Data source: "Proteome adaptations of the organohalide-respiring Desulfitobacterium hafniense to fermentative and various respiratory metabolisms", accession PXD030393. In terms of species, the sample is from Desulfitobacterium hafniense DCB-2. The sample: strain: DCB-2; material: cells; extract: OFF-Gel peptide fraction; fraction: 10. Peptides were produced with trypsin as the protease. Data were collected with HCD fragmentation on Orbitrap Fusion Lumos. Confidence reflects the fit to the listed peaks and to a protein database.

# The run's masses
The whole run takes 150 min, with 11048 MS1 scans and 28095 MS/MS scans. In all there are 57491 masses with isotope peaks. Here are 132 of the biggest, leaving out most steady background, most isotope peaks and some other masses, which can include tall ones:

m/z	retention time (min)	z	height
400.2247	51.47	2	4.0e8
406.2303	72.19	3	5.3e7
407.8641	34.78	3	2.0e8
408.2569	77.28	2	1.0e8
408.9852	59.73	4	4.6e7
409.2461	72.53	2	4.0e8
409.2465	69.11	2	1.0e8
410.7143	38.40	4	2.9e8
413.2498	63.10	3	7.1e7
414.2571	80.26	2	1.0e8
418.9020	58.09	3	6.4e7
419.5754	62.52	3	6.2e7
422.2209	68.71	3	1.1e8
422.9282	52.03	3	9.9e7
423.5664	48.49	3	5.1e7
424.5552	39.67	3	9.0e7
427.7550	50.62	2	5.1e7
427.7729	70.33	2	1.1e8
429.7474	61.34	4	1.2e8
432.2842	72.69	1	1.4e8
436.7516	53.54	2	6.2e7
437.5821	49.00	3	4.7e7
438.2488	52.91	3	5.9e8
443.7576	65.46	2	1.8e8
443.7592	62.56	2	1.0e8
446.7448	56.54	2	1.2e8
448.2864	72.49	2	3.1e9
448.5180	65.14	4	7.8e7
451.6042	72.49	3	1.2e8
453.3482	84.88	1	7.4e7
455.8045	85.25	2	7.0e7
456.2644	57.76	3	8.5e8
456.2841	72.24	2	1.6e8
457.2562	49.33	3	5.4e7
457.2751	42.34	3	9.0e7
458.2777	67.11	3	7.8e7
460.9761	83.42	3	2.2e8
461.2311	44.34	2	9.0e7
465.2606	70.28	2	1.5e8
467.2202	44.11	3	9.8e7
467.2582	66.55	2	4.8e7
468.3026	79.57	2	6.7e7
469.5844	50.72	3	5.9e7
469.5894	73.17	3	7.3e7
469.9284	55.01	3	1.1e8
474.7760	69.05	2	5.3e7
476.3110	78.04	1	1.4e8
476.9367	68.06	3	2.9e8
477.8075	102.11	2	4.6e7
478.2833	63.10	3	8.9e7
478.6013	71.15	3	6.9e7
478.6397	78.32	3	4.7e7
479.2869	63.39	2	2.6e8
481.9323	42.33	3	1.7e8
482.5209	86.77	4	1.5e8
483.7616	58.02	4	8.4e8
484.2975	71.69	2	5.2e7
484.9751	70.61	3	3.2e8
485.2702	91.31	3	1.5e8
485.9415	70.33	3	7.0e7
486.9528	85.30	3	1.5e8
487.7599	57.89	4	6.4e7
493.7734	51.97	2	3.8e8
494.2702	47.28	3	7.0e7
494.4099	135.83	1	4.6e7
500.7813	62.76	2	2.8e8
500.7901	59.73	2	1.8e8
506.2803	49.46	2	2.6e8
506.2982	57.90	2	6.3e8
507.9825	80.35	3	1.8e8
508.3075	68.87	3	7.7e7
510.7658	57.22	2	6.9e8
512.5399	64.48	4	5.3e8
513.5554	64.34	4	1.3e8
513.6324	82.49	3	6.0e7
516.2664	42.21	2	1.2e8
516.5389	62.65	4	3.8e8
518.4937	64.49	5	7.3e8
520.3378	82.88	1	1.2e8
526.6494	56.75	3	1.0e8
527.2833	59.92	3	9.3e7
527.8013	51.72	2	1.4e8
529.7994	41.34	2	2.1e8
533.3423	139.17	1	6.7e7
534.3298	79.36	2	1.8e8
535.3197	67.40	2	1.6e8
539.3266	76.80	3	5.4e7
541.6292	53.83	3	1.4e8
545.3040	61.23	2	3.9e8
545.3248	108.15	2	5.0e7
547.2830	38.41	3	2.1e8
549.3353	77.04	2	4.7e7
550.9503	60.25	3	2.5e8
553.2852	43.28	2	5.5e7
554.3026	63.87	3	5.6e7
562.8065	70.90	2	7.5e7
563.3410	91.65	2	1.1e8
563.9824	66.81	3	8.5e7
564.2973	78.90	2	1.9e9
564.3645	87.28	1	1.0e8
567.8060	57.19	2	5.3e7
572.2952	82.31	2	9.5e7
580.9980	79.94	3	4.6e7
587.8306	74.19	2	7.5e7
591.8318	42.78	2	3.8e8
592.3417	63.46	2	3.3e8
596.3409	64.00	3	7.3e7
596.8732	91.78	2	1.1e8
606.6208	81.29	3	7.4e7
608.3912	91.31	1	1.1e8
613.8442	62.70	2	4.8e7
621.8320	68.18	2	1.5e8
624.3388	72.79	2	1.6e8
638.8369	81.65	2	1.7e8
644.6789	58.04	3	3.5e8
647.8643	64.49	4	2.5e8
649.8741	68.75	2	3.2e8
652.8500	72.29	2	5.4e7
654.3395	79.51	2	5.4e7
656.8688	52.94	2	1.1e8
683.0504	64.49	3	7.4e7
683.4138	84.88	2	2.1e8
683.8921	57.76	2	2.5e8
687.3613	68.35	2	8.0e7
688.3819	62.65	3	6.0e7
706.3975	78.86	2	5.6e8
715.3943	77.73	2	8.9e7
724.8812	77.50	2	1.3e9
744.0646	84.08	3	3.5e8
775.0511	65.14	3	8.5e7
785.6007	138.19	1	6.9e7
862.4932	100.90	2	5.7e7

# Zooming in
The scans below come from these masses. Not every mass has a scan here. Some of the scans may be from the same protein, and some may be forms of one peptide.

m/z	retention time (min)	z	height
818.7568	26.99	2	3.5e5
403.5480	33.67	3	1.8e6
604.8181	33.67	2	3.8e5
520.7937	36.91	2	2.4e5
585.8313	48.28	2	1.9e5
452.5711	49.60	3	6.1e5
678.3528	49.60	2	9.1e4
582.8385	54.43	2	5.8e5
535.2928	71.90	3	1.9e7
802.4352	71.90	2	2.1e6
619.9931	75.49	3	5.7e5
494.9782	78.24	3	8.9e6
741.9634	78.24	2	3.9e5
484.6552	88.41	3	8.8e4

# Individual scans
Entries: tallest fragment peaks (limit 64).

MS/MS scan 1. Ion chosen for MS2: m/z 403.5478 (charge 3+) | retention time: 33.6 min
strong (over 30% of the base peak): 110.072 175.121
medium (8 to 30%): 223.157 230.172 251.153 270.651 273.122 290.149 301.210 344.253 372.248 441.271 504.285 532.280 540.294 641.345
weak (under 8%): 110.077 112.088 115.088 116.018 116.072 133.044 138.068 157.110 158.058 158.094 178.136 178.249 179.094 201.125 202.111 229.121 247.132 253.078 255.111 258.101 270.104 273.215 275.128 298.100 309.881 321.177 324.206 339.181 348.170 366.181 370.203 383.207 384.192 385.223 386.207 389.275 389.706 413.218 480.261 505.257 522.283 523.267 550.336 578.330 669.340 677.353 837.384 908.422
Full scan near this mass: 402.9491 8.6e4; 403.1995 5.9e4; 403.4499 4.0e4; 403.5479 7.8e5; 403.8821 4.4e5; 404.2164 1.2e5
Fragment matches: 110.072 -> imm. H, 112.088 -> imm. R-NH3, 133.044 -> imm. C(cam), 157.110 -> y1-H2O, 158.094 -> y1-NH3, 175.121 -> y1, 201.125 -> int. LD-CO, 223.157 -> int. HL-CO, 229.121 -> int. LD, 230.172 -> tag ion, 247.132 -> int. HH-CO, 251.153 -> int. HL, 270.104 -> int. C(cam)H-CO, 270.651 -> y4++, 273.122 -> y2-NH3, 273.215 -> a1, 275.128 -> int. HH, 290.149 -> y2, 298.100 -> int. C(cam)H, 301.210 -> b1, 339.181 -> y5++, 344.253 -> a2, 366.181 -> int. HLD, 372.248 -> b2, 385.223 -> y3-H2O, 386.207 -> y3-NH3, 504.285 -> a3, 522.283 -> y4-H2O, 523.267 -> y4-NH3, 532.280 -> b3, 540.294 -> y4, 641.345 -> a4, 669.340 -> b4, 677.353 -> y5, 837.384 -> y6, 908.422 -> y7
Assignment: (tmt)-AAC(cam)HHLDR [firm, 99%]
Source protein: Oligopeptide/dipeptide ABC transporter, ATPase subunit (Dhaf_3017, B8FZX9)

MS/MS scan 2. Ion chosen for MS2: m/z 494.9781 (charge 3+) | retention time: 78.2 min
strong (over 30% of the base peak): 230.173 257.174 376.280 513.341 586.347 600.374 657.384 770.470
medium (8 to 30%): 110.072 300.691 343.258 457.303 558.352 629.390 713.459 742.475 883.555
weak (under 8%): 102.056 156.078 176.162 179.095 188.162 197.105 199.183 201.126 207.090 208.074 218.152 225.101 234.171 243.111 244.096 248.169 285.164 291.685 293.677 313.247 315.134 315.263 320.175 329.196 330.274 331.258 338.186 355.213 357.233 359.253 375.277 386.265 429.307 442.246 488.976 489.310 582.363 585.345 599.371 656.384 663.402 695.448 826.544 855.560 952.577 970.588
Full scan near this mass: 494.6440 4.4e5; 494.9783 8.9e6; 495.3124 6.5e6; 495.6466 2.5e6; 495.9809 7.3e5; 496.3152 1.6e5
Fragment matches: 102.056 -> imm. E, 110.072 -> imm. H, 197.105 -> int. SH-CO, 201.126 -> int. LS, 207.090 -> int. SH-H2O, 225.101 -> int. SH, 230.173 -> tag ion, 244.096 -> int. NE, 257.174 -> y2++, 291.685 -> y3-H2O++, 300.691 -> y3++, 315.134 -> int. NEA, 315.263 -> a1, 320.175 -> int. LSH-H2O, 338.186 -> int. LSH, 343.258 -> b1, 357.233 -> y4++, 359.253 -> y1-NH3, 376.280 -> y1, 429.307 -> a2, 457.303 -> b2, 488.976 -> prec-H2O+++, 489.310 -> prec-H2O+++ isotope, 513.341 -> y2, 558.352 -> a3, 582.363 -> y3-H2O, 586.347 -> b3, 600.374 -> y3, 629.390 -> a4, 657.384 -> b4, 695.448 -> y4-H2O, 713.459 -> y4, 742.475 -> a5, 770.470 -> b5, 826.544 -> y5, 855.560 -> a6, 883.555 -> b6, 952.577 -> b7-H2O, 970.588 -> b7
Assignment: (tmt)-INEALLSHK(tmt) [firm, 99%]
Source protein: Probable glycine dehydrogenase (decarboxylating) subunit 1 (gcvPA, B8FT31)

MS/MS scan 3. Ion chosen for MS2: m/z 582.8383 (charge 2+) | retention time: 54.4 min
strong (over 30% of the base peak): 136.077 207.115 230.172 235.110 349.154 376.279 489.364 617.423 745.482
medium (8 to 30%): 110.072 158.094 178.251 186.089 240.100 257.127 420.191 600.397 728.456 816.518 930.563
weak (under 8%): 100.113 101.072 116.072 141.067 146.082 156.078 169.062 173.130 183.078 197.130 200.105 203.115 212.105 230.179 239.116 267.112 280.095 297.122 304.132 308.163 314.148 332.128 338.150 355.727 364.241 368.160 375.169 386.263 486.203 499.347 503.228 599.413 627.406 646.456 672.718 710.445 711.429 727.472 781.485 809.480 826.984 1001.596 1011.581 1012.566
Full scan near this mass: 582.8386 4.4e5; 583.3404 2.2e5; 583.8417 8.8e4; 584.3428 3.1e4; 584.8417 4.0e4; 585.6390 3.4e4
Fragment matches: 101.072 -> imm. Q, 136.077 -> imm. Y, 158.094 -> int. AN-CO, 186.089 -> int. AN, 200.105 -> int. AQ, 207.115 -> a2, 230.172 -> tag ion, 235.110 -> b2, 257.127 -> int. QQ, 314.148 -> int. NAQ, 332.128 -> b3-NH3, 349.154 -> b3, 376.279 -> y1, 420.191 -> b4, 489.364 -> y2, 599.413 -> y3-H2O, 600.397 -> y3-NH3, 617.423 -> y3, 727.472 -> y4-H2O, 728.456 -> y4-NH3, 745.482 -> y4, 816.518 -> y5, 930.563 -> y6, 1001.596 -> y7
Assignment: YANAQQLK(tmt) [firm, 99%]
Source protein: FAD linked oxidase domain protein (Dhaf_4383, B8FVI6)

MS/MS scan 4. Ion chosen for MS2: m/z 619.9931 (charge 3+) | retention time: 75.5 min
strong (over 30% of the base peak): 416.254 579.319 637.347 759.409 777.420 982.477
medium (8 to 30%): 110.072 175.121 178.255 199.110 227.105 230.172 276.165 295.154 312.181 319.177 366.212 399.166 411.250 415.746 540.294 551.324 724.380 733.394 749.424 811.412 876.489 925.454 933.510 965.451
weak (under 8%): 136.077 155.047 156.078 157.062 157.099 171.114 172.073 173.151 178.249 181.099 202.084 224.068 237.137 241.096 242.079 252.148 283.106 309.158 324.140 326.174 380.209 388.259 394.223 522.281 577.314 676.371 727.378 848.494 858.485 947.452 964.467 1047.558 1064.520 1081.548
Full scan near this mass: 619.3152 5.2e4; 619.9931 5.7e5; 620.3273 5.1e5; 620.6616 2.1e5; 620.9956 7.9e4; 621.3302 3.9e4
Fragment matches: 110.072 -> imm. H, 136.077 -> imm. Y, 157.099 -> int. VG, 171.114 -> int. PT-CO, 172.073 -> int. GN, 175.121 -> y1, 181.099 -> int. PT-H2O, 199.110 -> int. PT, 202.084 -> int. NS, 227.105 -> int. PE, 230.172 -> tag ion, 237.137 -> int. VH, 295.154 -> y2-NH3, 312.181 -> y2, 319.177 -> y5++, 326.174 -> int. PEV, 388.259 -> a1, 394.223 -> y3-NH3, 411.250 -> y3, 416.254 -> b1, 522.281 -> y4-H2O, 540.294 -> y4, 551.324 -> a2, 579.319 -> b2, 637.347 -> y5, 676.371 -> b3, 724.380 -> y6, 749.424 -> a4, 759.409 -> b4-H2O, 777.420 -> b4, 811.412 -> y7, 848.494 -> a5, 858.485 -> b5-H2O, 876.489 -> b5, 925.454 -> y8, 933.510 -> b6, 964.467 -> y9-H2O, 965.451 -> y9-NH3, 982.477 -> y9, 1047.558 -> b7, 1064.520 -> y10-NH3, 1081.548 -> y10
Assignment: (tmt)-WYPTVGNSSPEVHR [firm, 99%]
Source protein: Fumarate reductase/succinate dehydrogenase flavoprotein domain protein (Dhaf_2507, B8FUC1)

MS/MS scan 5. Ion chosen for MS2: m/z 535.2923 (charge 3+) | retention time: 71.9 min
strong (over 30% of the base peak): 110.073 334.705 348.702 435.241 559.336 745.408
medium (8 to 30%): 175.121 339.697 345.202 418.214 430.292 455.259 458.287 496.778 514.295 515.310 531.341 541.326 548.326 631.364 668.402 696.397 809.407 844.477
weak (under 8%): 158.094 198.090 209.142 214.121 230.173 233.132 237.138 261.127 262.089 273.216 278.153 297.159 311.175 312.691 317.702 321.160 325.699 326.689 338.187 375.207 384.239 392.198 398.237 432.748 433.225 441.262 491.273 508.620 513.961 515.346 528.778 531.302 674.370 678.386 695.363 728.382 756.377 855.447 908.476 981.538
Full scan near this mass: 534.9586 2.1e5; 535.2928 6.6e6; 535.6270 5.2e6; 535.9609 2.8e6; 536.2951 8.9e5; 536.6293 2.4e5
Fragment matches: 110.073 -> imm. H, 158.094 -> y1-NH3, 175.121 -> y1, 209.142 -> int. HV-CO, 214.121 -> int. VN, 230.173 -> tag ion, 233.132 -> int. PY-CO, 237.138 -> int. HV, 261.127 -> int. PY, 262.089 -> int. NM(ox), 321.160 -> y2-NH3, 338.187 -> y2, 339.697 -> b4-H2O++, 345.202 -> b1, 348.702 -> b4++, 398.237 -> b5++, 418.214 -> y3-NH3, 430.292 -> a2, 435.241 -> y3, 455.259 -> b6++, 458.287 -> b2, 513.961 -> prec-CH4SO+++, 528.778 -> b7++, 531.302 -> y4-NH3, 531.341 -> a3, 541.326 -> b3-H2O, 548.326 -> y4, 559.336 -> b3, 631.364 -> y5-CH4SO, 668.402 -> a4, 678.386 -> b4-H2O, 695.363 -> y5, 696.397 -> b4, 745.408 -> y6-CH4SO, 809.407 -> y6, 844.477 -> y7-CH4SO, 908.476 -> y7, 981.538 -> y8-CH4SO
Assignment: (tmt)-DITHVNM(ox)LPYR [firm, 99%]
Source protein: Oligopeptide/dipeptide ABC transporter, ATPase subunit (Dhaf_3017, B8FZX9)

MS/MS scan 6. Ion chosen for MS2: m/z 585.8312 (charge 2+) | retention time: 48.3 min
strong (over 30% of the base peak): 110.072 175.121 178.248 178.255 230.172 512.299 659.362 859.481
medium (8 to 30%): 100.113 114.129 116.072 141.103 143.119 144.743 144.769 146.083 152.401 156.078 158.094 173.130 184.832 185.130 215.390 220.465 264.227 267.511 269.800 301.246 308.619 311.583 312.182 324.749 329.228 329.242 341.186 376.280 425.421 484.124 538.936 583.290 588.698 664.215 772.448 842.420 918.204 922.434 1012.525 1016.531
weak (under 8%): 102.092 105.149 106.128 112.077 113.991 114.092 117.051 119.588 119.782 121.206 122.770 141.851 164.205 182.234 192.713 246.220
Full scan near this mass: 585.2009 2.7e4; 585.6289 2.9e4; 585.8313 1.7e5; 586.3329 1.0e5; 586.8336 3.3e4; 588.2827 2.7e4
Fragment matches: 110.072 -> imm. H, 158.094 -> y1-NH3, 175.121 -> y1, 230.172 -> tag ion, 301.246 -> a1, 312.182 -> y2, 329.242 -> b1, 512.299 -> y4, 659.362 -> b5, 772.448 -> b6, 842.420 -> y8, 859.481 -> b7
Assignment: (tmt)-VASGDLSHR [firm, 98%]
Source protein: AMMECR1 domain protein (Dhaf_2680, B8FW94)

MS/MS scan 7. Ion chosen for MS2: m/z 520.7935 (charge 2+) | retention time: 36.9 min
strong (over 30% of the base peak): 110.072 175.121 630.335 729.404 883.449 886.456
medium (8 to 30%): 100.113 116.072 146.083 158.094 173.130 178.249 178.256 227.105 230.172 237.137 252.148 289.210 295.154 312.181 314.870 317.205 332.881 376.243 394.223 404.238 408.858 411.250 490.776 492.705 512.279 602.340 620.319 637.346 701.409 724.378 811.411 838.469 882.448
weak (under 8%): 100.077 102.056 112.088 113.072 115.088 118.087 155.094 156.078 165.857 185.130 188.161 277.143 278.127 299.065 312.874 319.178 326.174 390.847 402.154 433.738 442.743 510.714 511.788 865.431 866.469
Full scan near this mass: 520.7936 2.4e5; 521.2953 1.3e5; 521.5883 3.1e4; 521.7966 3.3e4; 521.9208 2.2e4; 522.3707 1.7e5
Against scan 4, the neutral mass is about 817.39 Da lighter. The peaks in common include scan 4's y1, y2, y3, y5, y5++ and y6.
Fragment matches: 102.056 -> imm. E, 110.072 -> imm. H, 112.088 -> imm. R-NH3, 158.094 -> y1-NH3, 175.121 -> y1, 227.105 -> int. PE, 230.172 -> tag ion, 237.137 -> int. VH, 289.210 -> a1, 295.154 -> y2-NH3, 312.181 -> y2, 317.205 -> b1, 319.178 -> y5++, 326.174 -> int. PEV, 376.243 -> a2, 394.223 -> y3-NH3, 404.238 -> b2, 411.250 -> y3, 433.738 -> b6++, 511.788 -> prec-H2O++, 512.279 -> prec-NH3++, 602.340 -> a4, 620.319 -> y5-NH3, 630.335 -> b4, 637.346 -> y5, 701.409 -> a5, 724.378 -> y6, 729.404 -> b5, 838.469 -> a6, 866.469 -> b6
Assignment: (tmt)-SSPEVHR [good, 90%]
Source protein: Fumarate reductase/succinate dehydrogenase flavoprotein domain protein (Dhaf_2507, B8FUC1)

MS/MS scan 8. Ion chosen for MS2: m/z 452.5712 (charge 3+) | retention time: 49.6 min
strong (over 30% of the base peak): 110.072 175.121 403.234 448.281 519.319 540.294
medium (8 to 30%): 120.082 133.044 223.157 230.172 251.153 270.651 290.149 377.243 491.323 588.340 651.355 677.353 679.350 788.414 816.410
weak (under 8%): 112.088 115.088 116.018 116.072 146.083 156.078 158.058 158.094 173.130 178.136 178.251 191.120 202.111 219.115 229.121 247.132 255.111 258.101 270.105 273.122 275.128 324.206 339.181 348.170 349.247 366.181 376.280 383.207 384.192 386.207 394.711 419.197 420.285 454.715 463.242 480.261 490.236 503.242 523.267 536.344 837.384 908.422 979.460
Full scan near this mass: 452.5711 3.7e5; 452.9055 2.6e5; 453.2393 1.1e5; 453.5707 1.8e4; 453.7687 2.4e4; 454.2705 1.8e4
Relative to scan 1, this peptide measures about 147.07 Da heavier. Shared peaks include scan 1's y1, y2, y4, y4++, y5, y5++, y6 and y7. Shifted by that mass: scan 1's b1 to 448.281 (b2 here), b2 to 519.319 (b3 here), b3 to 679.350 (b4 here), b4 to 816.410 (b5 here).
Fragment matches: 110.072 -> imm. H, 112.088 -> imm. R-NH3, 120.082 -> imm. F, 133.044 -> imm. C(cam), 158.094 -> y1-NH3, 175.121 -> y1, 223.157 -> int. HL-CO, 229.121 -> int. LD, 230.172 -> tag ion, 247.132 -> int. HH-CO, 251.153 -> int. HL, 270.651 -> y4++, 273.122 -> y2-NH3, 275.128 -> int. HH, 290.149 -> y2, 339.181 -> y5++, 349.247 -> a1, 366.181 -> int. HLD, 377.243 -> b1, 386.207 -> y3-NH3, 403.234 -> y3, 419.197 -> y6++, 420.285 -> a2, 448.281 -> b2, 454.715 -> y7++, 490.236 -> y8++, 491.323 -> a3, 503.242 -> int. HHLD, 519.319 -> b3, 523.267 -> y4-NH3, 540.294 -> y4, 651.355 -> a4, 677.353 -> y5, 679.350 -> b4, 788.414 -> a5, 816.410 -> b5, 837.384 -> y6, 908.422 -> y7, 979.460 -> y8
Assignment: (tmt)-FAAC(cam)HHLDR [firm, 99%]
Source protein: Oligopeptide/dipeptide ABC transporter, ATPase subunit (Dhaf_3017, B8FZX9)

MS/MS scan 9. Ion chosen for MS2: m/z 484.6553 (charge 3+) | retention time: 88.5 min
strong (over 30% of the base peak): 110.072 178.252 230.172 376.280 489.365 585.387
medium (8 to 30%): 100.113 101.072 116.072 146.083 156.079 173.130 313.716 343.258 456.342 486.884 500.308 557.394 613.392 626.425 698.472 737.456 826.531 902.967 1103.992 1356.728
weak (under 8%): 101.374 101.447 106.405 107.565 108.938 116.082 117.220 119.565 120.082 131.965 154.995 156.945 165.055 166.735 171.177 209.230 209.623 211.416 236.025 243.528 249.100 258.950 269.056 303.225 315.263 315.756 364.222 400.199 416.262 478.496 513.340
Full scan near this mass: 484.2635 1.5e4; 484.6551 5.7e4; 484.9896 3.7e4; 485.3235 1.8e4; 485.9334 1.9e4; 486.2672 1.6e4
Fragment matches: 101.072 -> imm. Q, 110.072 -> imm. H, 230.172 -> tag ion, 313.716 -> y3++, 315.263 -> a1, 343.258 -> b1, 376.280 -> y1, 456.342 -> b2, 489.365 -> y2, 557.394 -> a3, 585.387 -> b3, 626.425 -> y3, 698.472 -> b4, 737.456 -> y4-NH3, 826.531 -> b5
Assignment: (tmt)-LLEIQHLK(tmt) [firm, 99%]
Source protein: Oligopeptide/dipeptide ABC transporter, ATPase subunit (Dhaf_3017, B8FZX9)

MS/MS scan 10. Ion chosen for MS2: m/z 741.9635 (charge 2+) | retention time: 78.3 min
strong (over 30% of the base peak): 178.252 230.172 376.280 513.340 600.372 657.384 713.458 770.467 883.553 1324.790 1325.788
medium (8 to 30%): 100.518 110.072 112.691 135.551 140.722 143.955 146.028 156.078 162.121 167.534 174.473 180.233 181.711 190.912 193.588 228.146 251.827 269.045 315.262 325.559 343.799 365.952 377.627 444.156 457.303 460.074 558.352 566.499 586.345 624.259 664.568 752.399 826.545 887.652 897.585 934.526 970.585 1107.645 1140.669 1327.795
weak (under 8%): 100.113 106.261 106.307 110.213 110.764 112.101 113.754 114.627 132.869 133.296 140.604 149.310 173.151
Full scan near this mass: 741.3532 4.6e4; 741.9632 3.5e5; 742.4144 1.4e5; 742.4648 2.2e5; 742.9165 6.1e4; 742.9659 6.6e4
The same neutral mass as scan 2, at another charge and at about the same time. The peaks in common include scan 2's b5, b6, b7, y1, y2, y3, y4 and y5.
Fragment matches: 110.072 -> imm. H, 230.172 -> tag ion, 315.262 -> a1, 376.280 -> y1, 457.303 -> b2, 513.340 -> y2, 558.352 -> a3, 586.345 -> b3, 600.372 -> y3, 657.384 -> b4, 713.458 -> y4, 770.467 -> b5, 826.545 -> y5, 883.553 -> b6, 897.585 -> y6, 970.585 -> b7, 1107.645 -> b8, 1140.669 -> y8
Assignment: (tmt)-INEALLSHK(tmt) [firm, 99%]
Source protein: Probable glycine dehydrogenase (decarboxylating) subunit 1 (gcvPA, B8FT31)

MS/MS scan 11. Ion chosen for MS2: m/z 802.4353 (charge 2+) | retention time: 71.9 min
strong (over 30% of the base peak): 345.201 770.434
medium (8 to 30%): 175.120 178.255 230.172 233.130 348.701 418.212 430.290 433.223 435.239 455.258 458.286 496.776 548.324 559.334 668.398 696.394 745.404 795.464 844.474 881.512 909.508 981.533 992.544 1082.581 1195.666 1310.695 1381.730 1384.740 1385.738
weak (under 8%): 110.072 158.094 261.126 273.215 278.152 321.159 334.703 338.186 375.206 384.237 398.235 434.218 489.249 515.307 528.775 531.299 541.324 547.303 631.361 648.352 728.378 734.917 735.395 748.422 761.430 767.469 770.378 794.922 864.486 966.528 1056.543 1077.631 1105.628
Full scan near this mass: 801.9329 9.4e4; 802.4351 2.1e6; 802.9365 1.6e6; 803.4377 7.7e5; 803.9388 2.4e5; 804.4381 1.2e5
Same neutral mass as scan 5, at another charge and at about the same time. The peaks in common include scan 5's b4, b5++, b6++, b7++, y1, y2, y3 and y4.
Fragment matches: 110.072 -> imm. H, 158.094 -> y1-NH3, 175.120 -> y1, 230.172 -> tag ion, 321.159 -> y2-NH3, 338.186 -> y2, 345.201 -> b1, 398.235 -> b5++, 418.212 -> y3-NH3, 430.290 -> a2, 435.239 -> y3, 455.258 -> b6++, 458.286 -> b2, 528.775 -> b7++, 531.299 -> y4-NH3, 541.324 -> b3-H2O, 548.324 -> y4, 559.334 -> b3, 631.361 -> y5-CH4SO, 668.398 -> a4, 696.394 -> b4, 745.404 -> y6-CH4SO, 767.469 -> a5, 770.434 -> prec-CH4SO++, 795.464 -> b5, 844.474 -> y7-CH4SO, 881.512 -> a6, 909.508 -> b6, 981.533 -> y8-CH4SO, 992.544 -> b7-CH4SO, 1056.543 -> b7, 1082.581 -> y9-CH4SO, 1105.628 -> b8-CH4SO, 1195.666 -> y10-CH4SO
Assignment: (tmt)-DITHVNM(ox)LPYR [firm, 99%]
Source protein: Oligopeptide/dipeptide ABC transporter, ATPase subunit (Dhaf_3017, B8FZX9)

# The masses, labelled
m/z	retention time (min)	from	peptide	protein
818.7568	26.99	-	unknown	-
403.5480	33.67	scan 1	(tmt)-AAC(cam)HHLDR	Oligopeptide/dipeptide ABC transporter, ATPase subunit (B8FZX9)
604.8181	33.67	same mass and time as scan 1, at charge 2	(tmt)-AAC(cam)HHLDR	Oligopeptide/dipeptide ABC transporter, ATPase subunit (B8FZX9)
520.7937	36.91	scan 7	(tmt)-SSPEVHR	Fumarate reductase/succinate dehydrogenase flavoprotein domain protein (B8FUC1)
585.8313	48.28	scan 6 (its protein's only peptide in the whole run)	(tmt)-VASGDLSHR	AMMECR1 domain protein (B8FW94) (rests on one peptide)
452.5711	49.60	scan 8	(tmt)-FAAC(cam)HHLDR	Oligopeptide/dipeptide ABC transporter, ATPase subunit (B8FZX9)
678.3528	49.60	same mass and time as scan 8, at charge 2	(tmt)-FAAC(cam)HHLDR	Oligopeptide/dipeptide ABC transporter, ATPase subunit (B8FZX9)
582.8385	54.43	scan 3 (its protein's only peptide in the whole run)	YANAQQLK(tmt)	FAD linked oxidase domain protein (B8FVI6) (rests on one peptide)
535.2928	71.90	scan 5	(tmt)-DITHVNM(ox)LPYR	Oligopeptide/dipeptide ABC transporter, ATPase subunit (B8FZX9)
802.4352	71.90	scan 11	(tmt)-DITHVNM(ox)LPYR	Oligopeptide/dipeptide ABC transporter, ATPase subunit (B8FZX9)
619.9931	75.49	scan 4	(tmt)-WYPTVGNSSPEVHR	Fumarate reductase/succinate dehydrogenase flavoprotein domain protein (B8FUC1)
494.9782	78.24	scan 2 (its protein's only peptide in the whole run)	(tmt)-INEALLSHK(tmt)	gcvPA (rests on one peptide)
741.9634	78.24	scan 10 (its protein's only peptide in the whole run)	(tmt)-INEALLSHK(tmt)	gcvPA (rests on one peptide)
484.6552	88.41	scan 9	(tmt)-LLEIQHLK(tmt)	Oligopeptide/dipeptide ABC transporter, ATPase subunit (B8FZX9)

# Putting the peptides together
- Scans 1, 5, 8, 9 and 11: 4 peptides of Oligopeptide/dipeptide ABC transporter, ATPase subunit (Dhaf_3017, B8FZX9). These scans cover residues 7-14, 80-90 and 316-324 of its 326 residues.
- Scans 4 and 7: 2 peptides of Fumarate reductase/succinate dehydrogenase flavoprotein domain protein (Dhaf_2507, B8FUC1). These scans cover residues 172-185 of its 602 residues.